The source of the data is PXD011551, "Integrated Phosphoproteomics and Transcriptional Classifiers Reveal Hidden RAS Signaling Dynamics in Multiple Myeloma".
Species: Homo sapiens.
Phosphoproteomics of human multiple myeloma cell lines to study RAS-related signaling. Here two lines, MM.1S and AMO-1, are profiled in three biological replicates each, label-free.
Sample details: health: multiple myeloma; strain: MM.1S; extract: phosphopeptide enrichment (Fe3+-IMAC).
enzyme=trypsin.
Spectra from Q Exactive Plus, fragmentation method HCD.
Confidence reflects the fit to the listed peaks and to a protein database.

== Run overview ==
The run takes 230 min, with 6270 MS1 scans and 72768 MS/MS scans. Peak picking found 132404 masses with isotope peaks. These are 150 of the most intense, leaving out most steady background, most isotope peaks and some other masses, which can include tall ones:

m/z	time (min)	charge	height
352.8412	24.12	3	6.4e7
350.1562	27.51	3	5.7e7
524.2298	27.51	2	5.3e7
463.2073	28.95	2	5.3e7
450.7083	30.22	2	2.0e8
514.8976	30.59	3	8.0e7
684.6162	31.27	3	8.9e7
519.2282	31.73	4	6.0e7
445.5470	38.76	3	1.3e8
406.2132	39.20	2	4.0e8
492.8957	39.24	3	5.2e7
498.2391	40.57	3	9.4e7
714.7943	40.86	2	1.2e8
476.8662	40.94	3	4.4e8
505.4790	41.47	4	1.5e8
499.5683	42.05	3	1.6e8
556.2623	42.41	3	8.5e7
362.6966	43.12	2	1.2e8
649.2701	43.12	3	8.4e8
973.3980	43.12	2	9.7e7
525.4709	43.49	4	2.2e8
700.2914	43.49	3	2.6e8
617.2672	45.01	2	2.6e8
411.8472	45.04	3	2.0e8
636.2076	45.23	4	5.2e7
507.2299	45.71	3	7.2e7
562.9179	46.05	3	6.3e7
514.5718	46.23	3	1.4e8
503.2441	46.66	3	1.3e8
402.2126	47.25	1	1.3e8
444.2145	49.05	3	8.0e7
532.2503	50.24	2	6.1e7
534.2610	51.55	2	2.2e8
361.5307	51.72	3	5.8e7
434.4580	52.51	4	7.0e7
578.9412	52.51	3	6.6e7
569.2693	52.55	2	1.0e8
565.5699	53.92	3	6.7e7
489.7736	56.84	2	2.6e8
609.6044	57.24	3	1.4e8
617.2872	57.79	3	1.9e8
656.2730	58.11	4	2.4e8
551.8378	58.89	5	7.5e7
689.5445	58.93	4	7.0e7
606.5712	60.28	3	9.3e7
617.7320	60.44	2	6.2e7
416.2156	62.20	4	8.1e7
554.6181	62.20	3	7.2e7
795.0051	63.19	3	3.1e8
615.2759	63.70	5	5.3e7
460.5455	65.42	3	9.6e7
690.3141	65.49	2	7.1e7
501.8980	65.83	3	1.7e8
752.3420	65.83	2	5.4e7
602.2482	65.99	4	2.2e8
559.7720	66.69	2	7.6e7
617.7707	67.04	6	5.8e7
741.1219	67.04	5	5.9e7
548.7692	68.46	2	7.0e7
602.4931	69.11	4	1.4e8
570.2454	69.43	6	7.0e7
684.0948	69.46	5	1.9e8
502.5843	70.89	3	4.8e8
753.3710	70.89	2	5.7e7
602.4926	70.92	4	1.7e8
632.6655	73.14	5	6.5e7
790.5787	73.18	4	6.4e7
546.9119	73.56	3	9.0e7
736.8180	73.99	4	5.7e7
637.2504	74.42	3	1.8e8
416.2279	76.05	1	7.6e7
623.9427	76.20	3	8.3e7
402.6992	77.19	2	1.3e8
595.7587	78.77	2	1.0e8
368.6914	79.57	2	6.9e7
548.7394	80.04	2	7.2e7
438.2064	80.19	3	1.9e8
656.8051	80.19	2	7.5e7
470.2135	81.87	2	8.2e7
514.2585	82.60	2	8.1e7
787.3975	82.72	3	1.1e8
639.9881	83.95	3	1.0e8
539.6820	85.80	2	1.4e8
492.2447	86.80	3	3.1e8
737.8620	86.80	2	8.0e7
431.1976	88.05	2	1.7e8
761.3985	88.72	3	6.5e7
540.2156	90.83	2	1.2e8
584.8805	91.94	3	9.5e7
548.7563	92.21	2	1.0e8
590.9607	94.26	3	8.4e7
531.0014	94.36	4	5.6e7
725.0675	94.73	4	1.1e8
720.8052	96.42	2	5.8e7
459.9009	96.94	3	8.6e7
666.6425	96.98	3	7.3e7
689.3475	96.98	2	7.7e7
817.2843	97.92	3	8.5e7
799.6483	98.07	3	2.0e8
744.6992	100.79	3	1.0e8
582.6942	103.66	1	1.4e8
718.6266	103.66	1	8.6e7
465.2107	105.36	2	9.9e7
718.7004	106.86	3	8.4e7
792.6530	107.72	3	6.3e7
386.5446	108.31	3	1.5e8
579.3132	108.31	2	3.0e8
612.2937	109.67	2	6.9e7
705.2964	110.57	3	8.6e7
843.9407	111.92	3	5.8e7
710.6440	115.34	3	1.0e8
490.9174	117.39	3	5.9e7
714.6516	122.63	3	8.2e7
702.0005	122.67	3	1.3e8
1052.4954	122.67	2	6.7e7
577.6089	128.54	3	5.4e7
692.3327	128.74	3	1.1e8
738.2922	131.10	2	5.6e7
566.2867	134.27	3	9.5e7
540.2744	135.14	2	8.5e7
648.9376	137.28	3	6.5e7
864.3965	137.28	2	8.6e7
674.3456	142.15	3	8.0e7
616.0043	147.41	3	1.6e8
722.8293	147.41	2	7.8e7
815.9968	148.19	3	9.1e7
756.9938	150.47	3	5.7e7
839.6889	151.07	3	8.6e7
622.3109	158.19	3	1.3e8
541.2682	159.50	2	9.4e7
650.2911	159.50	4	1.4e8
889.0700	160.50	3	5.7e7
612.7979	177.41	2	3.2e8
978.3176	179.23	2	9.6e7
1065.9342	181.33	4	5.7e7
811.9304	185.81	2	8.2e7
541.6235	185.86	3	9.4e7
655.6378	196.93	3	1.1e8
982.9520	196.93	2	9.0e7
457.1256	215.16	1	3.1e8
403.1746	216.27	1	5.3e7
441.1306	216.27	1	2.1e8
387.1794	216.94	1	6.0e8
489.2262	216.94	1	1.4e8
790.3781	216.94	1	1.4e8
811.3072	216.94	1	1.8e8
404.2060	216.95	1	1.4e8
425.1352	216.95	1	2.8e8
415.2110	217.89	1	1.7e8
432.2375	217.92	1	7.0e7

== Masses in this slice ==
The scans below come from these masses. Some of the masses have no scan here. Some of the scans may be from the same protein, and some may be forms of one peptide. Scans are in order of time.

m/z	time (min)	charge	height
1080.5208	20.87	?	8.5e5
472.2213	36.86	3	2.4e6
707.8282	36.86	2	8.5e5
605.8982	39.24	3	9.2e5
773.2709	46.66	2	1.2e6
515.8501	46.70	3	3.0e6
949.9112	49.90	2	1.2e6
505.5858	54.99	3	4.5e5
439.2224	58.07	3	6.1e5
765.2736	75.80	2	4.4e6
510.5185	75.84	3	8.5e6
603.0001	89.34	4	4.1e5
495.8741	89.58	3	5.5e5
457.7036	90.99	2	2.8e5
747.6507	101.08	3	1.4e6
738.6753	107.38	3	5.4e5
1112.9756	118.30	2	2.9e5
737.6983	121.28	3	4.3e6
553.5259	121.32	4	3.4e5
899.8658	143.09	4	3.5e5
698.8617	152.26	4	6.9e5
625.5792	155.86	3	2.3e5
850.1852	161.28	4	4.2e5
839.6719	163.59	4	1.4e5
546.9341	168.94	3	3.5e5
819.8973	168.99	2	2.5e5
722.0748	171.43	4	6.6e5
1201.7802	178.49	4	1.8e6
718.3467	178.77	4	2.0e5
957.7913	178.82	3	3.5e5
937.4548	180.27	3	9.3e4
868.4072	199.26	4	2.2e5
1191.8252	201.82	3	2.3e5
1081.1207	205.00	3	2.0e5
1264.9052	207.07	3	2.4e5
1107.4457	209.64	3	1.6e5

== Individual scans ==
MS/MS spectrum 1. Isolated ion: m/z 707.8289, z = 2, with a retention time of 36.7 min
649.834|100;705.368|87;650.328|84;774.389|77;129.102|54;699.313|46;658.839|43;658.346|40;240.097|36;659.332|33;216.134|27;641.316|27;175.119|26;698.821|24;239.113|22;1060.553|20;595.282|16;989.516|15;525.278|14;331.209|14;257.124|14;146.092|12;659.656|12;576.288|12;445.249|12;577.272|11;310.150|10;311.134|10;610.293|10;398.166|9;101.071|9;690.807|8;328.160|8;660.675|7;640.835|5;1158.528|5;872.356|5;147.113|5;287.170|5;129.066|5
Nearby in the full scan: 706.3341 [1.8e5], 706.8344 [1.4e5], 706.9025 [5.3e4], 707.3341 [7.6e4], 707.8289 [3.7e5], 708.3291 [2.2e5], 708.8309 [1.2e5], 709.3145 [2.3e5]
Interpreted peaks: y1 +R (175.119); y3 +GV (331.209); y4 +N (445.249); y6 +PY (705.368); y7 +S(ph) (872.356); y10 +ASK (1158.528); b2 +QQ (257.124); b3 +A (328.160); y7-H3PO4 (774.389); y9-H3PO4 (989.516); y10-H3PO4 (1060.553); b2-H2O (239.113); b2-NH3 (240.097); b3-H2O (310.150); b3-NH3 (311.134); b4-NH3 (398.166); b5-H2O (525.278); a1 (101.071); parent-H3PO4^2 (658.839); parent-H2O^2 (698.821); parent-NH3^2 (699.313); int. SK (216.134); int. ASK (287.170)
ID: QQASKS(ph)PYNGVR
Probability correct: 0.99
From: Cyclin-L1 (CCNL1, Q9UK58)

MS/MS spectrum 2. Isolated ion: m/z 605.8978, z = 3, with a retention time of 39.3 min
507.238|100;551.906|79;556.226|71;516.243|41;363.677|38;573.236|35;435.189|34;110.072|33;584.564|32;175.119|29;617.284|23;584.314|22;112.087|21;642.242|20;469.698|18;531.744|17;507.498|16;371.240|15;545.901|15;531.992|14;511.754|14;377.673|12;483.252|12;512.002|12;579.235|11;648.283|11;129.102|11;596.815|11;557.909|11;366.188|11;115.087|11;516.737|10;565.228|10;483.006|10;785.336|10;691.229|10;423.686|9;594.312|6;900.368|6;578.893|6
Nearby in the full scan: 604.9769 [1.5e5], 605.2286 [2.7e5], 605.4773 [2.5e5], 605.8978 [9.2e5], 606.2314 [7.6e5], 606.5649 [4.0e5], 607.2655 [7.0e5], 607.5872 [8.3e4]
Interpreted peaks: y1 +R (175.119); b5 (617.284); b6^2 +H (377.673); b7^2 +D (435.189); b11^2 (691.229); y3-CH4SO (371.240); b8-H3PO4^2 (469.698); b11-H3PO4^2 (642.242); parent-H3PO4^3 (573.236); parent-CH4SO^3 (584.564); H immonium (110.072); R-NH3 immonium (112.087)
ID: NRVSC(cam)HDS(ph)DDDIM(ox)R
Probability correct: 0.90
From: Nucleolar protein 8 (NOL8, Q76FK4)

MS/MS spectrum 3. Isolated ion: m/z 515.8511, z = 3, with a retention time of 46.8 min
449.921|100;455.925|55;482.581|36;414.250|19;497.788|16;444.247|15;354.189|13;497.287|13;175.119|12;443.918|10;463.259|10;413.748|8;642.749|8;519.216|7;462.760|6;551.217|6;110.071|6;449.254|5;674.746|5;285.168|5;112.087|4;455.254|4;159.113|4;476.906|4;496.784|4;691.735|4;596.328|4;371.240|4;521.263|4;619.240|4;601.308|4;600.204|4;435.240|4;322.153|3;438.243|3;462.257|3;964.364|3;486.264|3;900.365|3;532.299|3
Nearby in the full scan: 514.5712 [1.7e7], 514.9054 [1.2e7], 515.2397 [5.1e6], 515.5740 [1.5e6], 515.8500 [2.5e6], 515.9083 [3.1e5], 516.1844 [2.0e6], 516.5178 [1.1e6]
Interpreted peaks: y1 +R (175.119); y2 +M(ox) (322.153); y3 +I (435.240); y9^2 (600.204); y3-CH4SO (371.240); y4-CH4SO (486.264); y8-H3PO4 (964.364); y9-H3PO4^2 (551.217); y11-H3PO4^2 (674.746); a2 (159.113); H immonium (110.071); R-NH3 immonium (112.087)
ID: VSC(cam)HDS(ph)DDDIM(ox)R
Probability correct: 0.90
From: Nucleolar protein 8 (NOL8, Q76FK4)

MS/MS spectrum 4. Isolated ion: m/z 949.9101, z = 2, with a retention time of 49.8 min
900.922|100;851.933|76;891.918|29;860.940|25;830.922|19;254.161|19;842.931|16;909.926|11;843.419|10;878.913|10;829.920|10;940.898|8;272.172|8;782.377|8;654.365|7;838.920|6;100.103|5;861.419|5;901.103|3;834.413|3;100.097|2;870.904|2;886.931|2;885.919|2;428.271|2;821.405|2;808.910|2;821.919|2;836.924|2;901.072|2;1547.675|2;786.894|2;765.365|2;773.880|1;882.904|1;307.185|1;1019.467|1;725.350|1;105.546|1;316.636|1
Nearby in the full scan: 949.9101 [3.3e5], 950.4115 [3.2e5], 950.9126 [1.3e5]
Interpreted peaks: y2 +PR (272.172); y3 +R (428.271); y5 +PE (654.365); y8 +PTS(ph) (1019.467); b2 +RP (254.161); y14-H3PO4 (1547.675); b3-H2O (307.185); b8-H3PO4 (782.377); parent-H3PO4^2 (900.922); parent-H2O^2 (940.898)
ID: RPAEATSS(ph)PTS(ph)PERPR
Probability correct: 0.60
Other candidates: RPAEATS(ph)SPTS(ph)PERPR 0.10; RPAEAT(ph)SSPTS(ph)PERPR 0.05; RPAEATSS(ph)PT(ph)SPERPR 0.05; anything else 0.20
The site of the modification is ambiguous.
From: Multiple myeloma tumor-associated protein 2 (MMTAG2, Q9BU76)

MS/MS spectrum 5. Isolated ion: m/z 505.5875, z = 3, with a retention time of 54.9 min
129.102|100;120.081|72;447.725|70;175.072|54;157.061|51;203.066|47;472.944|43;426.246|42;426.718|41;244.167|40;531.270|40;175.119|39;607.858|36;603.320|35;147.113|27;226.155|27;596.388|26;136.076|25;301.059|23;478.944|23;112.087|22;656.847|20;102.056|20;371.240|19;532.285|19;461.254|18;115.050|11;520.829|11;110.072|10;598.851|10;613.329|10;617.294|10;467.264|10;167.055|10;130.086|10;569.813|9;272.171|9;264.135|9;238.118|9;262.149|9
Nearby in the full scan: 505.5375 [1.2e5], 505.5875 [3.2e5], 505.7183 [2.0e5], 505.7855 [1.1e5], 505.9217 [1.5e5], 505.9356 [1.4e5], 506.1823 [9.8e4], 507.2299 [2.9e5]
Interpreted peaks: y1 +K (147.113); y2 +P (244.167); y10^2 (569.813); y11^2 +S (613.329); y12^2 +S (656.847); b2 +SD (203.066); y1-H2O (129.102); y1-NH3 (130.086); y2-H2O (226.155); y10-H3PO4^2 (520.829); y12-H3PO4^2 (607.858); a2 (175.072)
ID: SDSSGLTSLKKS(ph)PK
Probability correct: 0.40
Other candidates: SDSSGLT(ph)SLKKSPK 0.30; SDSSGLTS(ph)LKKSPK 0.15
The site of the modification is ambiguous.
From: Nucleolar protein 8 (NOL8, Q76FK4)

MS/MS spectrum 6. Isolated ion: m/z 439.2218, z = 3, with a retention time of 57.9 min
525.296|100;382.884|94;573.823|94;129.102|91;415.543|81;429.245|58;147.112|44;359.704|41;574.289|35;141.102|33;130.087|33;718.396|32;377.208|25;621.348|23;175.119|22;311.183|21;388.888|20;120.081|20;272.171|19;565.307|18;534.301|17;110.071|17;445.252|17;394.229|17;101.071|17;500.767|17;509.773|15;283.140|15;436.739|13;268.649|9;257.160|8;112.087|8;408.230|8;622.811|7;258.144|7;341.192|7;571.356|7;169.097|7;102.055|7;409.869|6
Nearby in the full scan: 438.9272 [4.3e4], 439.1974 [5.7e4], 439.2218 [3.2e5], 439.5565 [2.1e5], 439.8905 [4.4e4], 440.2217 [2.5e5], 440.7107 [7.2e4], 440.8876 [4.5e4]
Interpreted peaks: y1 +K (147.112); y4 +PGQ (429.245); y10^2 (574.289); y11^2 +P (622.811); y11^3 (415.543); b2 +AP (169.097); y1-H2O (129.102); y1-NH3 (130.087); y2-H2O (257.160); y2-NH3 (258.144); y10-H3PO4^2 (525.296); y11-H3PO4^2 (573.823); a2 (141.102); int. PGQ (283.140); int. PGR (311.183); Q immonium (101.071); R-NH3 immonium (112.087)
ID: APGRPQLS(ph)PGQK
Probability correct: 0.85
Other candidates: anything else 0.15
From: Neutrophil cytosol factor 2 (NCF2, P19878)

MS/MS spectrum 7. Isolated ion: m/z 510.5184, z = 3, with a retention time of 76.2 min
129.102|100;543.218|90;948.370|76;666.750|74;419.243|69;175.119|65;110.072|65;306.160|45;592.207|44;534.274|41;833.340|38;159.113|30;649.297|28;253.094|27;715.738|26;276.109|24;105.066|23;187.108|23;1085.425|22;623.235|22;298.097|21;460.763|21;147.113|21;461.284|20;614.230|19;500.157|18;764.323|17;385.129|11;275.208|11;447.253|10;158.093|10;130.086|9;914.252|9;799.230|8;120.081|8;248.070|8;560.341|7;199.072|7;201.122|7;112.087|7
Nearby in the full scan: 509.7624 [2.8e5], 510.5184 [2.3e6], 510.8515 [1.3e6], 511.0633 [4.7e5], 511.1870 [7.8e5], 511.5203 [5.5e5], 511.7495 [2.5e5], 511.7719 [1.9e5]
Compared with scan 3, the neutral mass is about 16.00 Da lighter. The peaks in common include that scan's y1. Shifted by that mass, divided by the ion's charge: that scan's y2 to 306.160, y3 to 419.243, y9^2 to 592.207.
Interpreted peaks: y1 +R (175.119); y2 +M (306.160); y3 +I (419.243); y4 +D (534.274); y5 +D (649.297); y6 +D (764.323); y9^2 +HDS(ph) (592.207); y11^2 +SC(cam) (715.738); b2 +VS (187.108); y1-NH3 (158.093); y7-H3PO4 (833.340); y8-H3PO4 (948.370); y9-H3PO4 (1085.425); y9-H3PO4^2 (543.218); y10-H3PO4^2 (623.235); y11-H3PO4^2 (666.750); a2 (159.113); int. SC(cam) (248.070); int. HD (253.094); int. C(cam)H (298.097); int. SC(cam)H (385.129); int. SC(cam)HD (500.157); H immonium (110.072); R-NH3 immonium (112.087)
ID: VSC(cam)HDS(ph)DDDIMR
Probability correct: 0.99
From: Nucleolar protein 8 (NOL8, Q76FK4)

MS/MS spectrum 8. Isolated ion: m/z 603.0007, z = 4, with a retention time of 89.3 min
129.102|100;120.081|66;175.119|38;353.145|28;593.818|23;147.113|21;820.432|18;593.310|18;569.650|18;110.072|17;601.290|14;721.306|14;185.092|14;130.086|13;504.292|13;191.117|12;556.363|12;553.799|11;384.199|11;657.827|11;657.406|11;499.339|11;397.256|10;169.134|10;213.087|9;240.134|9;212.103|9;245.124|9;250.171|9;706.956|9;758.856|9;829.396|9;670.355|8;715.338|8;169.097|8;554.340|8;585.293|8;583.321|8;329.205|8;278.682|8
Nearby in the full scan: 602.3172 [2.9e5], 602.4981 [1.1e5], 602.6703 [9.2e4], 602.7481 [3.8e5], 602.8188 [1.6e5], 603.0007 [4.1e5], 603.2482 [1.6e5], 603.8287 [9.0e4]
Interpreted peaks: y1 +K (147.113); y3 +HI (397.256); y5 +AD (583.321); y6 +S (670.355); y10^2 (601.290); y11^2 +I (657.827); y12^2 +D (715.338); y13^2 +S (758.856); b2 +DP (213.087); y1-H2O (129.102); y1-NH3 (130.086); b4-H3PO4 (353.145); a2 (185.092); H immonium (110.072)
ID: DPGT(ph)PNDDSDIKEC(cam)NSADHIK selected as M+1
Probability correct: 0.95
From: B-cell CLL/lymphoma 9 protein (BCL9, O00512)

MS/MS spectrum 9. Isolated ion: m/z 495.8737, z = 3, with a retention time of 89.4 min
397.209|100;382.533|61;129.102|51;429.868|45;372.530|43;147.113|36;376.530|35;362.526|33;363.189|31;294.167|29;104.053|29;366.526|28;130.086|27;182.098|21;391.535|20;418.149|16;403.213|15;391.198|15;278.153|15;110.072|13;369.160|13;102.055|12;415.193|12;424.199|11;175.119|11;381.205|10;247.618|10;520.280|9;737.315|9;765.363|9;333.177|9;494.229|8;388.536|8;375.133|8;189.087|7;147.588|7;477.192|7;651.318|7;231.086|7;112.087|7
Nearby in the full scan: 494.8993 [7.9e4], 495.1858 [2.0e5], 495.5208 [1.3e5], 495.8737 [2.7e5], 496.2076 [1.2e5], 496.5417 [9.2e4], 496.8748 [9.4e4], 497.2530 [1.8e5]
Interpreted peaks: y1 +K (147.113); y2 +M (278.153); y4 +EL (520.280); y5 +M (651.318); y6 +N (765.363); b2 +RH (294.167); b2^2 (147.588); b3^2 +S(ph) (231.086); b6^2 +MEN (418.149); y1-H2O (129.102); y1-NH3 (130.086); b3-H3PO4 (363.189); b3-H3PO4^2 (182.098); b4-H3PO4 (494.229); b4-H3PO4^2 (247.618); b6-H3PO4 (737.315); b6-H3PO4^2 (369.160); int. MEN (375.133); E immonium (102.055); M immonium (104.053); H immonium (110.072); R-NH3 immonium (112.087)
ID: RHS(ph)MENMELMK
Probability correct: 0.99
From: G-protein-signaling modulator 2 (GPSM2, P81274)

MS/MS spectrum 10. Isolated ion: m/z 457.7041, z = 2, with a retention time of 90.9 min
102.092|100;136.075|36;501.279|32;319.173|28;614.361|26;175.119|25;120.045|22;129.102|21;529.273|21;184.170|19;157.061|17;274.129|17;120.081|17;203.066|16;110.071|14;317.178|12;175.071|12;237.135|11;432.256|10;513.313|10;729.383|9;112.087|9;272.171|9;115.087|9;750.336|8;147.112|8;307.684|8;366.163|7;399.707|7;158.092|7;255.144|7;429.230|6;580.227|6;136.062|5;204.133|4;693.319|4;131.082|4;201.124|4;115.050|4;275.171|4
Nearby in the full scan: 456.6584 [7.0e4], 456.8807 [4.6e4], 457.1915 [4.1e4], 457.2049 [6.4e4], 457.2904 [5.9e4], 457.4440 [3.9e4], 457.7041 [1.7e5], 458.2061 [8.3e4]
Interpreted peaks: y1 +R (175.119); y3 +GS (319.173); y4 +L (432.256); b2 +SD (203.066); y1-NH3 (158.092); y5-H3PO4 (501.279); y6-H3PO4 (614.361); y6-H3PO4^2 (307.684); y7-H3PO4 (729.383); a2 (175.071); R-NH3 immonium (112.087)
ID: SDLS(ph)LGSR
Probability correct: 0.99
From: Sorting nexin-18 (SNX18, Q96RF0)

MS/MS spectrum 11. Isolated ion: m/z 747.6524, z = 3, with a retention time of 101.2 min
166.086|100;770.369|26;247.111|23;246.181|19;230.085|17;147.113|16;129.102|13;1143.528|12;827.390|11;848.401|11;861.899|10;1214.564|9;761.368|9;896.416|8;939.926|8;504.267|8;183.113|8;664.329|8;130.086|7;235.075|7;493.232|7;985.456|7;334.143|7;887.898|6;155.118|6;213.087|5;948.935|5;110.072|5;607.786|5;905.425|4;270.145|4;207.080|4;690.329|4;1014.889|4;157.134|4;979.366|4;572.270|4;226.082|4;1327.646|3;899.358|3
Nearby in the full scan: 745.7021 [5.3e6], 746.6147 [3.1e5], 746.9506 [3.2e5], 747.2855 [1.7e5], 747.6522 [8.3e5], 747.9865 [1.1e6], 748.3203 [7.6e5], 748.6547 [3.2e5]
Interpreted peaks: y1 +K (147.113); y2 +V (246.181); y4 +EE (504.267); y6 +AD (690.329); y7 +A (761.368); y8 +S (848.401); y9 +H (985.456); y9^2 (493.232); y11 +GT (1143.528); y11^2 (572.270); y12 +A (1214.564); y12^2 (607.786); y13 +L (1327.646); y13^2 (664.329); y15^2 +PD (770.369); y16^2 +N (827.390); b2 +VM(ox) (247.111); b3 +S (334.143); y1-H2O (129.102); y1-NH3 (130.086); y17-H3PO4^2 (861.899); y19-H3PO4^2 (948.935); b2-CH4SO (183.113); b3-CH4SO (270.145); int. M(ox)S-CO (207.080); int. PD (213.087); int. M(ox)S (235.075); H immonium (110.072)
ID: VM(ox)SSS(ph)NPDLAGTHSAADEEVK
Probability correct: 0.85
Other candidates: VM(ox)SS(ph)SNPDLAGTHSAADEEVK 0.10
The site of the modification is ambiguous.
From: Dedicator of cytokinesis protein 8 (DOCK8, Q8NF50)

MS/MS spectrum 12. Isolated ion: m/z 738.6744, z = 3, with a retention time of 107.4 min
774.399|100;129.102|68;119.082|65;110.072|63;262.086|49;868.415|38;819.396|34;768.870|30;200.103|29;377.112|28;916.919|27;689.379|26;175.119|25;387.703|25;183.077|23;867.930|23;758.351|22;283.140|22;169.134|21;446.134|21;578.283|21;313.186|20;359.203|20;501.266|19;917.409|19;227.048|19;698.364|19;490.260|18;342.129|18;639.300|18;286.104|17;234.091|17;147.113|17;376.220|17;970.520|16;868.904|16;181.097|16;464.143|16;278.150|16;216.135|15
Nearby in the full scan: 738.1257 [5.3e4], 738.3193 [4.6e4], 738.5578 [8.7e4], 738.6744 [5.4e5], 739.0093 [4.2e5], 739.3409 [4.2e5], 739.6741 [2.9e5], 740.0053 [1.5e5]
Interpreted peaks: y1 +K (147.113); y3 +TQ (376.220); y5 +SD (578.283); y7 +PV (774.399); y7^2 (387.703); y9 +PV (970.520); y14^2 (768.870); y15^2 +T (819.396); b2 +TC(cam) (262.086); b3 +D (377.112); b4 +S (464.143); y1-H2O (129.102); b4-H2O (446.134); a2 (234.091); int. PSK (313.186)
ID: TC(cam)DSITPSKSS(ph)PVPVSDTQK
Probability correct: 0.70
Other candidates: TC(cam)DSITPSKS(ph)SPVPVSDTQK 0.20; TC(cam)DSITPS(ph)KSSPVPVSDTQK 0.10
The site of the modification is ambiguous.
From: Nucleolar protein 8 (NOL8, Q76FK4)

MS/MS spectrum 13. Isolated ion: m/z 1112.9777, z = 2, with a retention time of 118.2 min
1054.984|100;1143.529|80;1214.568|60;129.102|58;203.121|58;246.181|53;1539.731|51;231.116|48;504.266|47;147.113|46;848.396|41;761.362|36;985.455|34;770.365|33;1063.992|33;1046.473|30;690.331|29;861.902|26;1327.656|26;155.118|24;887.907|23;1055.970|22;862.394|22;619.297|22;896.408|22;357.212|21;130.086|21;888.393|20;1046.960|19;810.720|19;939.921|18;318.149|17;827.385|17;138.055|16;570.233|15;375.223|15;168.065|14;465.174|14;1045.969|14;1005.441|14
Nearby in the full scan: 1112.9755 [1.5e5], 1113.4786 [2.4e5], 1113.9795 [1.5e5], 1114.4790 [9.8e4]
Against scan 11, this peptide measures about 15.99 Da lighter. The peaks in common include that scan's y7, y8, y9, y11, y12, y13, y15^2 and y16^2. Moved by the same mass: that scan's b2 to 231.116, b3 to 318.149.
Interpreted peaks: y1 +K (147.113); y2 +V (246.181); y3 +E (375.223); y4 +E (504.266); y5 +D (619.297); y6 +A (690.331); y7 +A (761.362); y8 +S (848.396); y9 +H (985.455); y11 +GT (1143.529); y12 +A (1214.568); y13 +L (1327.656); y15 +PD (1539.731); y15^2 (770.365); y16^2 +N (827.385); b2 +VM (231.116); b3 +S (318.149); y1-H2O (129.102); y1-NH3 (130.086); y3-H2O (357.212); y17-H3PO4^2 (861.902); a2 (203.121); parent-H3PO4^2 (1063.992)
ID: VMSSS(ph)NPDLAGTHSAADEEVK
Probability correct: 0.75
Other candidates: VMSS(ph)SNPDLAGTHSAADEEVK 0.20
The site of the modification is ambiguous.
From: Dedicator of cytokinesis protein 8 (DOCK8, Q8NF50)

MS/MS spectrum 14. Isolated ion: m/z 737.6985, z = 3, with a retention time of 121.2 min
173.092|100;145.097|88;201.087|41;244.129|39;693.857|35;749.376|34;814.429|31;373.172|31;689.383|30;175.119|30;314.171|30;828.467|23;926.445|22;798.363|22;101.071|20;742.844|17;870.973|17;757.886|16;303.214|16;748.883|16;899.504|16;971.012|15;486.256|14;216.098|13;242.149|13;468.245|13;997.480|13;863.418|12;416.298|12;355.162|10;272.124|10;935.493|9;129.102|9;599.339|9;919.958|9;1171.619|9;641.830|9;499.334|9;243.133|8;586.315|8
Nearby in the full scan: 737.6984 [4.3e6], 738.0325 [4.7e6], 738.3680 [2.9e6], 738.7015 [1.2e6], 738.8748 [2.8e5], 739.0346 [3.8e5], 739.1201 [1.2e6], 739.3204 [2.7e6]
Interpreted peaks: y1 +R (175.119); y2 +K (303.214); y3 +L (416.298); y8 (926.445); y9 +A (997.480); y14^2 (742.844); y16^2 +LQ (863.418); y17^2 +L (919.958); b2 +TA (173.092); b3 +A (244.129); b4 +E (373.172); b5 +L (486.256); b6 +L (599.339); b8 +QS (814.429); y4-H3PO4 (499.334); y8-H3PO4 (828.467); y9-H3PO4 (899.504); y12-H3PO4 (1171.619); y12-H3PO4^2 (586.315); y14-H3PO4^2 (693.857); y15-H3PO4^2 (757.886); y15-NH3^2 (798.363); y17-H3PO4^2 (870.973); y18-H3PO4^2 (935.493); y19-H3PO4^2 (971.012); b4-H2O (355.162); b5-H2O (468.245); a2 (145.097); int. AE (201.087); int. QS (216.098); int. LQ (242.149); int. EL (243.133); int. AAE (272.124); int. AEL (314.171); Q immonium (101.071)
ID: TAAELLQSQGSQAGGSQT(ph)LKR
Probability correct: 0.75
Other candidates: TAAELLQSQGSQAGGS(ph)QTLKR 0.25
The site of the modification is ambiguous.
From: Septin-6 (SEPTIN6, Q14141)

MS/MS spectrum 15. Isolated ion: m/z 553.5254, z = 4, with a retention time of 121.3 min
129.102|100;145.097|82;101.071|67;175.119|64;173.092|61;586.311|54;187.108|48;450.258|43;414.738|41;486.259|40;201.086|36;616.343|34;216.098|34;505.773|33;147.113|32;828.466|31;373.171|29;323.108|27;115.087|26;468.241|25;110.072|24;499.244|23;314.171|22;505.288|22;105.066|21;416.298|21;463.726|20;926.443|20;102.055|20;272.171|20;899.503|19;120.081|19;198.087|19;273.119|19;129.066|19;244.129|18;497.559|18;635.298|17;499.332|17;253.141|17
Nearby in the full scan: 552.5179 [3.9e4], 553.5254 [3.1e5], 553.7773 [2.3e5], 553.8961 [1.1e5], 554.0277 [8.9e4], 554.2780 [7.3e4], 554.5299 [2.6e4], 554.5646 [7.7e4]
Interpreted peaks: y1 +R (175.119); y3 +LK (416.298); y8 (926.443); y8^2 (463.726); y9^2 +A (499.244); y12^2 +GSQ (635.298); b2 +TA (173.092); b3 +A (244.129); b4 +E (373.171); b5 +L (486.259); y4-H3PO4 (499.332); y8-H3PO4 (828.466); y8-H3PO4^2 (414.738); y9-H3PO4 (899.503); y9-H3PO4^2 (450.258); y12-H3PO4^2 (586.311); b5-H2O (468.241); a2 (145.097); int. AG (129.066); int. QS-H2O (198.087); int. AE (201.086); int. QS (216.098); int. SQG (273.119); int. AEL (314.171); Q immonium (101.071); E immonium (102.055)
ID: TAAELLQSQGSQAGGSQT(ph)LKR
Probability correct: 0.75
Other candidates: TAAELLQSQGSQAGGS(ph)QTLKR 0.25
The site of the modification is ambiguous.
From: Septin-6 (SEPTIN6, Q14141)

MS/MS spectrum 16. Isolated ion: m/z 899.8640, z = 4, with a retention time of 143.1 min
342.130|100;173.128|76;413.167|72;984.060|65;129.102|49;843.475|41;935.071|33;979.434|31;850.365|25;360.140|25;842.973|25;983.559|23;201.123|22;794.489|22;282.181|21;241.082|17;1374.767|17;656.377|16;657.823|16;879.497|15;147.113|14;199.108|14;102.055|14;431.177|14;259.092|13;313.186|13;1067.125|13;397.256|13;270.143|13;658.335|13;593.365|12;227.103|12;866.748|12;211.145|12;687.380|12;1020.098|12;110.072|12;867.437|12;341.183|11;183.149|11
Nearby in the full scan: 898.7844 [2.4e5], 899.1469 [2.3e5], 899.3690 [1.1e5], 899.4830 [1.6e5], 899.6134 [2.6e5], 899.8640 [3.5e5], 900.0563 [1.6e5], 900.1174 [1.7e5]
Interpreted peaks: y1 +K (147.113); y3 +HI (397.256); y11^2 (657.823); y17^2 (979.434); b2 +SI (201.123); y1-H2O (129.102); b3-H3PO4 (270.143); b4-H3PO4 (341.183); a2 (173.128); int. DSDI (431.177); E immonium (102.055); H immonium (110.072)
ID: SIS(ph)ADSFDQRDPGT(ph)PNDDSDIKEC(cam)NSADHIK selected as M+2
Probability correct: 0.20
Other candidates: SISADS(ph)FDQRDPGT(ph)PNDDSDIKEC(cam)NSADHIK selected as M+2 0.15; SIS(ph)ADS(ph)FDQRDPGTPNDDSDIKEC(cam)NSADHIK selected as M+2 0.10; anything else 0.55
The site of the modification is ambiguous.
From: B-cell CLL/lymphoma 9 protein (BCL9, O00512), if the peptide is right

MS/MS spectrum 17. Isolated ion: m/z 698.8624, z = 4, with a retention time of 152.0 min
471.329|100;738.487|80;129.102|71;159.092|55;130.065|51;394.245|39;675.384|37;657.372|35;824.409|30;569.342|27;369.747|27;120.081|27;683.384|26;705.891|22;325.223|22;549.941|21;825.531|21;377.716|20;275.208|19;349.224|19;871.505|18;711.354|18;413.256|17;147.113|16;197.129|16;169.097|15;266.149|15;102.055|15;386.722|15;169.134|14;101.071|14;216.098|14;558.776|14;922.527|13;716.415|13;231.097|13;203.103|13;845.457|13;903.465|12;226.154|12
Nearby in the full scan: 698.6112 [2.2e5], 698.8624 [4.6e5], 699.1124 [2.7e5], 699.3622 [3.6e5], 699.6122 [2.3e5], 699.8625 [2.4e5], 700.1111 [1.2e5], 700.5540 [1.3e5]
Interpreted peaks: none made
ID: unassigned

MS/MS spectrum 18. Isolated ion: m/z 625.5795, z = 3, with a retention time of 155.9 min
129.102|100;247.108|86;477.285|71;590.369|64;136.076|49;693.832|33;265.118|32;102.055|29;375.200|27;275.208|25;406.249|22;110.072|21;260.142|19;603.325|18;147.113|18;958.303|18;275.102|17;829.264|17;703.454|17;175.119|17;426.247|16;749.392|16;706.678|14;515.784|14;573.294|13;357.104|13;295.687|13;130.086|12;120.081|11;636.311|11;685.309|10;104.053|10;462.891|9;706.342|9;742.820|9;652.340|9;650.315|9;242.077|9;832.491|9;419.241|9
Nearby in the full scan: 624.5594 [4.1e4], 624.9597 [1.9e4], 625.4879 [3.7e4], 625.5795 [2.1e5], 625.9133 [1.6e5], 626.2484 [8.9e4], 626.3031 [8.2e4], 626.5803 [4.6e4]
Interpreted peaks: y1 +K (147.113); y2 +K (275.208); y3 +M (406.249); y4 +A (477.285); y5 +I (590.369); y5^2 (295.687); y6 +I (703.454); y7 +E (832.491); y1-H2O (129.102); y1-NH3 (130.086); y9-H3PO4^2 (515.784); y10-H3PO4^2 (573.294); y12-H3PO4^2 (685.309); y13-H3PO4^2 (742.820); b2-H2O (275.102); a1 (102.055); a2 (265.118); int. MK (260.142); M immonium (104.053); Y immonium (136.076)
ID: EYDS(ph)GDT(ph)DEIIAMKK
Probability correct: 0.99
From: Nucleolar protein 8 (NOL8, Q76FK4)

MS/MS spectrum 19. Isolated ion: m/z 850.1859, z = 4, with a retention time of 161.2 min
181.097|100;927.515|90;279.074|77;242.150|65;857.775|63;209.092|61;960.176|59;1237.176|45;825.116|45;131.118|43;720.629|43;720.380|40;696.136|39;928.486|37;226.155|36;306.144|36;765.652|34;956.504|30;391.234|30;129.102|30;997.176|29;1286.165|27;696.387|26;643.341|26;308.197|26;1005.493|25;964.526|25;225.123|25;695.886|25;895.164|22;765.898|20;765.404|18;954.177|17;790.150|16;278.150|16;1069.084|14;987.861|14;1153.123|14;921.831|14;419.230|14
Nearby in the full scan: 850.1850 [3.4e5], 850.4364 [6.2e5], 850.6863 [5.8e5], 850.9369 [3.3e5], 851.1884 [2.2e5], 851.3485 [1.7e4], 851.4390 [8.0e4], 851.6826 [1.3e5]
Interpreted peaks: y6 (643.341); y18^2 (1005.493); y24^2 (1286.165); y24^3 (857.775); y27^3 +PPI (960.176); b2 +LQ (242.150); y1-H2O (129.102); y18-H3PO4^2 (956.504); y20-H3PO4^2 (1069.084); y22-H3PO4^2 (1153.123); y24-H3PO4^2 (1237.176); b2-NH3 (225.123); int. PPI (308.197)
ID: LQPT(ph)PPIPAPAPKPAAPPRPLDRES(ph)PGVENK
Probability correct: 0.60
Other candidates: anything else 0.40
From: B-cell CLL/lymphoma 9 protein (BCL9, O00512), if the peptide is right

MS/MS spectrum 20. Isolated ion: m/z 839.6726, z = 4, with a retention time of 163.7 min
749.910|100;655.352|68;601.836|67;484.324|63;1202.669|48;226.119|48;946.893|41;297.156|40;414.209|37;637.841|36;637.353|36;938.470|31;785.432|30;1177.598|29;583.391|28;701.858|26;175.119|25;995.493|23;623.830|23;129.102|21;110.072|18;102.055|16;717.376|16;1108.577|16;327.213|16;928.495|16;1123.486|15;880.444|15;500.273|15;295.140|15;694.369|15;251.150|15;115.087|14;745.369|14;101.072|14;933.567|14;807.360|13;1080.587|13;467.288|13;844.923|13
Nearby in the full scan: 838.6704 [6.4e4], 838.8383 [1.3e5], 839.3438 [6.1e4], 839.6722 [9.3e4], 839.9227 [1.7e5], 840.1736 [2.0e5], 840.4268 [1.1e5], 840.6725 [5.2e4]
Interpreted peaks: y1 +R (175.119); y4 +PVL (484.324); y5 +V (583.391); y8 +NHV (933.567); y8^2 (467.288); y11 +PGD (1202.669); y11^2 (601.836); y12^2 +A (637.353); y14^2 +PQ (749.910); y14^3 (500.273); y15^2 +A (785.432); y18^2 +SAQ (928.495); y20^3 +PQ (694.369); b3 +RVA (327.213); b7 (655.352); b10 +PGE (938.470); b11 +G (995.493); b12 +I (1108.577); b13-H3PO4 (1177.598); b15-H3PO4^2 (701.858); b16-H3PO4^2 (745.369); b18-H3PO4^2 (844.923); b19-H3PO4^2 (880.444); a12 (1080.587); int. PQ (226.119); int. QAP (297.156); Q immonium (101.072); E immonium (102.055); H immonium (110.072)
ID: RVASGPSPGEGIS(ph)PQSAQAPQAPGDNHVVPVLR
Probability correct: 0.98
From: Major vault protein (MVP, Q14764)

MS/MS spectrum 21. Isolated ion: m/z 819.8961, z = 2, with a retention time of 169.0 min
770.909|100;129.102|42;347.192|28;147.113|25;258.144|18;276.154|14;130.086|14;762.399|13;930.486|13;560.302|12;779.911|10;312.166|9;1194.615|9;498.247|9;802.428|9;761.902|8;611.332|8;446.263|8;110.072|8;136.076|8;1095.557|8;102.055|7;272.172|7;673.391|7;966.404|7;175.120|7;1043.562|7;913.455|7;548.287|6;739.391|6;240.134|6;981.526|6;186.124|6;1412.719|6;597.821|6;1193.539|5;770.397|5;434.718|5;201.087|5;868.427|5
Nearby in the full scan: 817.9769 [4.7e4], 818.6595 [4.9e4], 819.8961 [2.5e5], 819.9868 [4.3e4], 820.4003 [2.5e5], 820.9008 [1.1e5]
Interpreted peaks: y1 +K (147.113); y2 +E (276.154); y3 +A (347.192); y4 +V (446.263); y5 +N (560.302); y6 +I (673.391); y7 +E (802.428); y8 +Q (930.486); y9 +I (1043.562); b2 +KG (186.124); b8 (966.404); b10 +IN (1193.539); y1-H2O (129.102); y1-NH3 (130.086); y2-H2O (258.144); y8-NH3 (913.455); y13-H3PO4 (1412.719); b4-H3PO4 (312.166); b5-H3PO4 (498.247); b6-H3PO4 (611.332); b7-H3PO4 (739.391); b8-H3PO4 (868.427); b8-H3PO4^2 (434.718); b9-H3PO4 (981.526); b10-H3PO4 (1095.557); b10-H3PO4^2 (548.287); b11-H3PO4 (1194.615); b11-H3PO4^2 (597.821); parent-H3PO4^2 (770.909); int. AE (201.087); E immonium (102.055)
ID: KGGS(ph)WIQEINVAEK
Probability correct: 0.99
From: DNA-dependent protein kinase catalytic subunit (PRKDC, P78527)

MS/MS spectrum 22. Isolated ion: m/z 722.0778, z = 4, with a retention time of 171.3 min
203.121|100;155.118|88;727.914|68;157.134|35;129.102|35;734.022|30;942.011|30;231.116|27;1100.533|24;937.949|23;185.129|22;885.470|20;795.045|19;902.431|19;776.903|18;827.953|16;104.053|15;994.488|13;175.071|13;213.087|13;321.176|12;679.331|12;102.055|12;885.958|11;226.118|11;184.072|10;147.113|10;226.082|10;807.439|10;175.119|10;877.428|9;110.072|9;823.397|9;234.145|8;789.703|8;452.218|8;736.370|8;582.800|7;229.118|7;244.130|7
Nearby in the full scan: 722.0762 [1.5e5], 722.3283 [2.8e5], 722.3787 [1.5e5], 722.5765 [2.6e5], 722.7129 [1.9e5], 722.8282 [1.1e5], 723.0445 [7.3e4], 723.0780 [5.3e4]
Interpreted peaks: y1 +K (147.113); y2 +S (234.145); y3 +S (321.176); y4 +M (452.218); y7 +KNI (807.439); y10^2 +EEV (582.800); y15^2 (823.397); y17^2 +GT (902.431); y18^2 +A (937.949); y19^2 +L (994.488); y21^2 +PD (1100.533); y21^3 (734.022); b2 +VM (231.116); y1-H2O (129.102); a2 (203.121); int. LA-CO (157.134); int. SS (175.071); int. LA (185.129); int. PD (213.087); int. DL (229.118); E immonium (102.055); M immonium (104.053); H immonium (110.072)
ID: VMSS(ph)SNPDLAGTHSAADEEVKNIMSSK
Probability correct: 0.35
Other candidates: VMS(ph)SSNPDLAGTHSAADEEVKNIMSSK 0.30; VMSSS(ph)NPDLAGTHSAADEEVKNIMSSK 0.25
The site of the modification is ambiguous.
From: Dedicator of cytokinesis protein 8 (DOCK8, Q8NF50)

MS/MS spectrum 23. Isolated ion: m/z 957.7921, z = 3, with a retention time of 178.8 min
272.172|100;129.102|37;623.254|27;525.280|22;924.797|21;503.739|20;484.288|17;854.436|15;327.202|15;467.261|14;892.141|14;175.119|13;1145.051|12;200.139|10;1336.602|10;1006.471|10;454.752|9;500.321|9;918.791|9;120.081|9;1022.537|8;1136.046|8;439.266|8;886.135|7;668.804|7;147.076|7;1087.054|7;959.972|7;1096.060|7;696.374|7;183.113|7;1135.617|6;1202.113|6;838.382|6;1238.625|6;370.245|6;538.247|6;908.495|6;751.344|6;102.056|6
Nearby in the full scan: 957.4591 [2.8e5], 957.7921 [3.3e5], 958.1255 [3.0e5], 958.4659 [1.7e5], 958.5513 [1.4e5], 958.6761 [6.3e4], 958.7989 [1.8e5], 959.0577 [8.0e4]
Interpreted peaks: y1 +R (175.119); y2 +P (272.172); y5 +PSS(ph) (623.254); y6 +K (751.344); y7 +S (838.382); y9 +PA (1006.471); y9^2 (503.739); b2 +AK (200.139); b4 +GL (370.245); b5 +N (484.288); b7 +PD (696.374); b9 +GT (854.436); b11 +PA (1022.537); b12 +L (1135.617); y5-H3PO4 (525.280); y9-H3PO4 (908.495); y9-H3PO4^2 (454.752); y10-H3PO4^2 (538.247); y13-H3PO4 (1336.602); y13-H3PO4^2 (668.804); y19-H3PO4^2 (959.972); y23-H3PO4^2 (1145.051); b2-NH3 (183.113); b5-NH3 (467.261); parent-H3PO4^3 (924.797); F immonium (120.081)
ID: AKGLNPDGTPALSTLGGFS(ph)PASKPSS(ph)PR selected as M+1
Probability correct: 0.95
Other candidates: AKGLNPDGTPALSTLGGFS(ph)PASKPS(ph)SPR selected as M+1 0.05
The site of the modification is ambiguous.
From: Cyclin-L1 (CCNL1, Q9UK58)

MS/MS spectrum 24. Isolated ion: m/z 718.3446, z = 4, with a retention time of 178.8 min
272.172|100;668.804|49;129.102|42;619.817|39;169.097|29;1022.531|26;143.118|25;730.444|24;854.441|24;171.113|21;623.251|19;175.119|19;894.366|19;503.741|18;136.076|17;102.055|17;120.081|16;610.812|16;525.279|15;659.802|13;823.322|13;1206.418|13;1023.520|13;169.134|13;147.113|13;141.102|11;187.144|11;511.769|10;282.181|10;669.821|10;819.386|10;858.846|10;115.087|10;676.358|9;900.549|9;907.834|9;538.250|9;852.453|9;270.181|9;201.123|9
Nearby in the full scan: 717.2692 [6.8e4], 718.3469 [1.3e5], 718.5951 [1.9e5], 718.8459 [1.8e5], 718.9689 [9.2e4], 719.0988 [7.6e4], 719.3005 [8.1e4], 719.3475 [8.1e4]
Interpreted peaks: y1 +R (175.119); y2 +P (272.172); y5 +PSS(ph) (623.251); y9^2 (503.741); b9 (854.441); b11 +PA (1022.531); b11^2 (511.769); y5-H3PO4 (525.279); y10-H3PO4^2 (538.250); y13-H3PO4^2 (668.804); y16-H3PO4^2 (819.386); b3-H2O^2 (120.081); int. PA-CO (141.102); int. GL-CO (143.118); int. PA (169.097); int. GL (171.113); int. LS (201.123); int. PAL (282.181)
ID: AKGLNPDGTPALSTLGGFS(ph)PASKPSS(ph)PR
Probability correct: 0.80
Other candidates: AKGLNPDGTPALSTLGGFS(ph)PASKPS(ph)SPR 0.05
The site of the modification is ambiguous.
From: Cyclin-L1 (CCNL1, Q9UK58)

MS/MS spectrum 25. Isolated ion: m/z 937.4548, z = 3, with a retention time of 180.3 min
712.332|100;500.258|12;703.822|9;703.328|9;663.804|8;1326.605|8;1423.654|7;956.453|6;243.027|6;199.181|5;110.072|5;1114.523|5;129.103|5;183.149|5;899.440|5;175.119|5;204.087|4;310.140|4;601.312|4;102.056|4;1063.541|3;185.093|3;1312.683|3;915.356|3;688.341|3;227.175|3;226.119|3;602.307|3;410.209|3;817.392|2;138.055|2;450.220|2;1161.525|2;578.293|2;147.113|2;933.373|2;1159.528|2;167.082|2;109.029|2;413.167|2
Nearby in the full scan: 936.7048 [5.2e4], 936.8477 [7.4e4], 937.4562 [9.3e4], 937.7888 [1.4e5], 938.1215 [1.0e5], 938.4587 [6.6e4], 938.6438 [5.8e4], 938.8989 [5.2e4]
Interpreted peaks: y1 +R (175.119); y4 +PNN (500.258); y5 +T (601.312); y6 +S (688.341); y8 +PN (899.440); y8^2 (450.220); y9 +G (956.453); y11 +GT (1114.523); y13 +PD (1326.605); y13^2 (663.804); y14 +P (1423.654); y14^2 (712.332); y16^2 +PL (817.392); b2 +LI (227.175); y14-H2O^2 (703.328); y14-NH3^2 (703.822); b12-H2O (1159.528); a2 (199.181); int. PS-H2O (167.082); int. PS (185.093); int. PPD (310.140)
ID: LIPSVGS(ph)PASSTPLPPDGTGPNSTPNNR
Probability correct: 0.50
Other candidates: LIPS(ph)VGSPASSTPLPPDGTGPNSTPNNR 0.15; LIPSVGSPASST(ph)PLPPDGTGPNSTPNNR 0.10; LIPSVGSPAS(ph)STPLPPDGTGPNSTPNNR 0.10; anything else 0.15
The site of the modification is ambiguous.
From: B-cell CLL/lymphoma 9 protein (BCL9, O00512)

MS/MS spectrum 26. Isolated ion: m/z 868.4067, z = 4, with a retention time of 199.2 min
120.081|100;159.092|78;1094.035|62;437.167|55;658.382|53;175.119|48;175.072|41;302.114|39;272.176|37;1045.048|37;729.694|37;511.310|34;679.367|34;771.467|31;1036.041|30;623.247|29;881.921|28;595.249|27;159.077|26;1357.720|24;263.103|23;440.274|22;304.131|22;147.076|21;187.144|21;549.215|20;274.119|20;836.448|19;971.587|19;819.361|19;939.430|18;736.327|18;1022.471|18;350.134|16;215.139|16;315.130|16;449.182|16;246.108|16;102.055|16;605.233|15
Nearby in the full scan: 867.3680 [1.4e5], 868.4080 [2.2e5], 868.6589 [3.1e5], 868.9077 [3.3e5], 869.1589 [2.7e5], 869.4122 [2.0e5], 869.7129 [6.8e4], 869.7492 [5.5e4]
Interpreted peaks: y1 +R (175.119); y3 +HK (440.274); y4 +A (511.310); y5 +F (658.382); y6 +L (771.467); y8 +SL (971.587); y12 (1357.720); y12^2 (679.367); y15^2 +HTS(ph) (881.921); y16^2 +D (939.430); y19^2 +PLV (1094.035); y19^3 (729.694); b2 +SS (175.072); b4 +FD (437.167); b5 +W (623.247); b6 +L (736.327); y19-H3PO4^2 (1045.048); b3-H2O (304.131); b5-H2O (605.233); b7-H2O (819.361); a2 (147.076); a5 (595.249); int. TG (159.077); int. LT-CO (187.144); int. LT (215.139); int. TGS (246.108); int. FD (263.103); int. DW-CO (274.119); int. DW (302.114); int. SFD (350.134); int. FDW (449.182); F immonium (120.081); W immonium (159.092)
ID: SSFDWLTGSSTDPLVDHTS(ph)PSSDSLLFAHKR
Probability correct: 0.80
Other candidates: SSFDWLTGSSTDPLVDHT(ph)SPSSDSLLFAHKR 0.10
The site of the modification is ambiguous.
From: DNA-dependent protein kinase catalytic subunit (PRKDC, P78527)

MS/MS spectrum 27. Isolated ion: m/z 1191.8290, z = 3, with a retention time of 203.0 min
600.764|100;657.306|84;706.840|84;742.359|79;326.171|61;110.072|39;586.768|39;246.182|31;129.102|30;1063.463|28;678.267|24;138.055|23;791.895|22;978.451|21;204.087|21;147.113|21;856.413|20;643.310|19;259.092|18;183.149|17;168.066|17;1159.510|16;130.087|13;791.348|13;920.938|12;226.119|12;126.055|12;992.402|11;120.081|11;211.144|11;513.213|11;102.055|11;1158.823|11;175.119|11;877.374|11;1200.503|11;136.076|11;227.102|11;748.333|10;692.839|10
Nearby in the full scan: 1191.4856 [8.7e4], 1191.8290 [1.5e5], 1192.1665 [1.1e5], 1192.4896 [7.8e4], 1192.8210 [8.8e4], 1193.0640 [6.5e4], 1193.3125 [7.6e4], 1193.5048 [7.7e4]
Interpreted peaks: none made
ID: unknown

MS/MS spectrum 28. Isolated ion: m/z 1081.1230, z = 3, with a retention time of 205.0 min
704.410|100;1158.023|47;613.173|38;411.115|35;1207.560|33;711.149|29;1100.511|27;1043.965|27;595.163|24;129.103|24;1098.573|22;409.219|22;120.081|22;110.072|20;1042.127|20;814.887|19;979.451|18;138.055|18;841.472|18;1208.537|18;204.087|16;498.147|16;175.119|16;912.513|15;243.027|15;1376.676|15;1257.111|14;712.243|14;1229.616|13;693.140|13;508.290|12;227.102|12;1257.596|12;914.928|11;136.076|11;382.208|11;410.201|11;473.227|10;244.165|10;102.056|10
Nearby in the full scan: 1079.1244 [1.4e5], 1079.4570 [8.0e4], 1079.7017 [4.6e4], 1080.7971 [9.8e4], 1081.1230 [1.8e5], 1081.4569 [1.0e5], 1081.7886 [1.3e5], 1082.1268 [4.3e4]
Interpreted peaks: y1 +R (175.119); y3 +FS (409.219); y4 +V (508.290); y6 +PV (704.410); y7 +H (841.472); y8 +A (912.513); y10 +GE (1098.573); y11 +M (1229.616); y12 +F (1376.676); y14^2 +HD (814.887); y16^2 +AE (914.928); y17^2 +E (979.451); y18^2 +E (1043.965); y19^2 +I (1100.511); y20^2 +D (1158.023); y21^2 +V (1207.560); y22^2 +V (1257.111); b6-NH3 (711.149); E immonium (102.056); H immonium (110.072); F immonium (120.081)
ID: QDS(ph)DSDVVDIEEAEHDFMGEAHPVVFSR selected as M+1
Probability correct: 0.65
Other candidates: QDSDS(ph)DVVDIEEAEHDFMGEAHPVVFSR selected as M+1 0.30
The site of the modification is ambiguous.
From: Calmodulin-regulated spectrin-associated protein 1 (CAMSAP1, Q5T5Y3)

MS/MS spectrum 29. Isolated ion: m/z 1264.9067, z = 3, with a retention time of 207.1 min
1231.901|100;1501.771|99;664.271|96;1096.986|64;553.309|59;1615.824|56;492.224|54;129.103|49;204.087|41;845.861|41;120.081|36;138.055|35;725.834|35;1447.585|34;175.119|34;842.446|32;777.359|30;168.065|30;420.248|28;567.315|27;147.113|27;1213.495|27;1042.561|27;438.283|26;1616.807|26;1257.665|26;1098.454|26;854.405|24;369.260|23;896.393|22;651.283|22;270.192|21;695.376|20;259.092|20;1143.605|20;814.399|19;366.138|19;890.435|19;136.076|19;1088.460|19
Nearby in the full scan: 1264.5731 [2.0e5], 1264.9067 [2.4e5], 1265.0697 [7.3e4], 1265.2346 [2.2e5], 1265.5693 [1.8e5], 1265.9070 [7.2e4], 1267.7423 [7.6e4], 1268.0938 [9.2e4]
Interpreted peaks: y1 +K (147.113); y4 +SSV (420.248); y5 +F (567.315); y6 +Q (695.376); y7 +F (842.446); y9 +SL (1042.561); y10 +T (1143.605); y11 +N (1257.665); y13 +PF (1501.771); y14 +N (1615.824); b2 +RI (270.192); b3 +V (369.260); b5 +S(ph)D (651.283); y1-H2O (129.103); b4-H3PO4 (438.283); b5-H3PO4 (553.309); b8-H3PO4 (854.405); b9-H3PO4^2 (492.224); b10-H3PO4 (1098.454); b11-H3PO4 (1213.495); b13-H3PO4 (1447.585); b15-H3PO4^2 (845.861); b16-H3PO4^2 (896.393); b20-H3PO4^2 (1096.986); parent-H3PO4^3 (1231.901); F immonium (120.081)
ID: RIVS(ph)DGEDEDDSFKDTSSINPFNTSLFQFSSVK selected as M+1
Probability correct: 0.98
From: DNA excision repair protein ERCC-6-like (ERCC6L, Q2NKX8)

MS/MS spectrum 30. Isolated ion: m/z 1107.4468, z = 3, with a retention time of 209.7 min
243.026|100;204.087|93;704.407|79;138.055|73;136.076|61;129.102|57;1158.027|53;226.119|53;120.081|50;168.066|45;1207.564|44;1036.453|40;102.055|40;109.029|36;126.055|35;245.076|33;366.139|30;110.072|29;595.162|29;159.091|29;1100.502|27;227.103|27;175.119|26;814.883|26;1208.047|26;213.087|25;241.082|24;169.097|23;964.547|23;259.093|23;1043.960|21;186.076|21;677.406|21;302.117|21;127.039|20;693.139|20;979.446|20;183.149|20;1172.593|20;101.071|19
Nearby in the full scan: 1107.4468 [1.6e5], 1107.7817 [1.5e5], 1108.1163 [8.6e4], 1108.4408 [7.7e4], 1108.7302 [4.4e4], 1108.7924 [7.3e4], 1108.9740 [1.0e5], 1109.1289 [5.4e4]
Interpreted peaks: y1 +R (175.119); y6 (704.407); y14^2 (814.883); y17^2 +EAE (979.446); y18^2 +E (1043.960); y19^2 +I (1100.502); y20^2 +D (1158.027); y21^2 +V (1207.564); a1 (101.071); E immonium (102.055); H immonium (110.072); F immonium (120.081)
ID: QDS(ph)DS(ph)DVVDIEEAEHDFMGEAHPVVFSR
Probability correct: 0.90
From: Calmodulin-regulated spectrin-associated protein 1 (CAMSAP1, Q5T5Y3)

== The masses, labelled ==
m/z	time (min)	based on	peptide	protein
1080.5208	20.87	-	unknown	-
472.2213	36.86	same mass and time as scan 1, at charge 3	QQASKS(ph)PYNGVR	CCNL1
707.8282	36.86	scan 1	QQASKS(ph)PYNGVR	CCNL1
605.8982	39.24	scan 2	NRVSC(cam)HDS(ph)DDDIM(ox)R	NOL8
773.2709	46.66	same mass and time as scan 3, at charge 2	VSC(cam)HDS(ph)DDDIM(ox)R	NOL8
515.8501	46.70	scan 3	VSC(cam)HDS(ph)DDDIM(ox)R	NOL8
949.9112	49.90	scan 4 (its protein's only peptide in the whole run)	RPAEATSS(ph)PTS(ph)PERPR (site uncertain)	MMTAG2 (rests on one peptide)
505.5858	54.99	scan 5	SDSSGLTSLKKS(ph)PK (site uncertain)	NOL8
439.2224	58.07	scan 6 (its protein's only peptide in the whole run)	APGRPQLS(ph)PGQK	NCF2 (rests on one peptide)
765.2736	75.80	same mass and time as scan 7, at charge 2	VSC(cam)HDS(ph)DDDIMR	NOL8
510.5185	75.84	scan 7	VSC(cam)HDS(ph)DDDIMR	NOL8
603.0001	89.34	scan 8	DPGT(ph)PNDDSDIKEC(cam)NSADHIK selected as M+1	BCL9
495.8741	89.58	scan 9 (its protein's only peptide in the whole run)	RHS(ph)MENMELMK	GPSM2 (rests on one peptide)
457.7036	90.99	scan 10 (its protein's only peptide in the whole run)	SDLS(ph)LGSR	SNX18 (rests on one peptide)
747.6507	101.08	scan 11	VM(ox)SSS(ph)NPDLAGTHSAADEEVK (site uncertain)	DOCK8
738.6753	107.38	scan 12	TC(cam)DSITPSKSS(ph)PVPVSDTQK (site uncertain)	NOL8
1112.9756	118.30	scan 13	VMSSS(ph)NPDLAGTHSAADEEVK (site uncertain)	DOCK8
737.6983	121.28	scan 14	TAAELLQSQGSQAGGSQT(ph)LKR (site uncertain)	SEPTIN6
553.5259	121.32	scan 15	TAAELLQSQGSQAGGSQT(ph)LKR (site uncertain)	SEPTIN6
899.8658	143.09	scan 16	SIS(ph)ADSFDQRDPGT(ph)PNDDSDIKEC(cam)NSADHIK selected as M+2 (only a guess)	BCL9, if the peptide is right
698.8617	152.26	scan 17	unknown	-
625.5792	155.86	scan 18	EYDS(ph)GDT(ph)DEIIAMKK	NOL8
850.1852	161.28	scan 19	LQPT(ph)PPIPAPAPKPAAPPRPLDRES(ph)PGVENK (uncertain)	BCL9, if the peptide is right
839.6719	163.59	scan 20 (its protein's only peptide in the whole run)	RVASGPSPGEGIS(ph)PQSAQAPQAPGDNHVVPVLR	MVP (rests on one peptide)
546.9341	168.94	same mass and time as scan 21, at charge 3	KGGS(ph)WIQEINVAEK	PRKDC
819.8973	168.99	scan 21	KGGS(ph)WIQEINVAEK	PRKDC
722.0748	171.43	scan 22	VMSS(ph)SNPDLAGTHSAADEEVKNIMSSK (site uncertain)	DOCK8
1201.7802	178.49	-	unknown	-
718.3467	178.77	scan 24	AKGLNPDGTPALSTLGGFS(ph)PASKPSS(ph)PR (site uncertain)	CCNL1
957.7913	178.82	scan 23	AKGLNPDGTPALSTLGGFS(ph)PASKPSS(ph)PR selected as M+1 (site uncertain)	CCNL1
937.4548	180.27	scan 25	LIPSVGS(ph)PASSTPLPPDGTGPNSTPNNR (site uncertain)	BCL9
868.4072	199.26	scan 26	SSFDWLTGSSTDPLVDHTS(ph)PSSDSLLFAHKR (site uncertain)	PRKDC
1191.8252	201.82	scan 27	unknown	-
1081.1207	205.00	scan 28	QDS(ph)DSDVVDIEEAEHDFMGEAHPVVFSR selected as M+1 (site uncertain)	CAMSAP1
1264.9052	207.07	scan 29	RIVS(ph)DGEDEDDSFKDTSSINPFNTSLFQFSSVK selected as M+1	ERCC6L
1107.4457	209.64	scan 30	QDS(ph)DS(ph)DVVDIEEAEHDFMGEAHPVVFSR	CAMSAP1

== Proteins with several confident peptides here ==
- Scans 1, 23 and 24: 2 peptides of Cyclin-L1 (CCNL1, Q9UK58). These scans cover residues 317-344 and 369-380 of its 526 residues.
- Scans 2, 3, 5, 7, 12 and 18: 5 peptides of Nucleolar protein 8 (NOL8, Q76FK4). These scans cover residues 258-277, 358-371, 375-389 and 712-725 of its 1167 residues.
- Scans 8 and 25: 2 peptides of B-cell CLL/lymphoma 9 protein (BCL9, O00512). These scans cover residues 112-132 and 285-312 of its 1426 residues. Scans 16 and 19 may belong here too.
- Scans 11, 13 and 22: 2 peptides of Dedicator of cytokinesis protein 8 (DOCK8, Q8NF50). These scans cover residues 900-926 of its 2099 residues.
- Scans 21 and 26: 2 peptides of DNA-dependent protein kinase catalytic subunit (PRKDC, P78527). These scans cover residues 2654-2684 and 4023-4036 of its 4128 residues.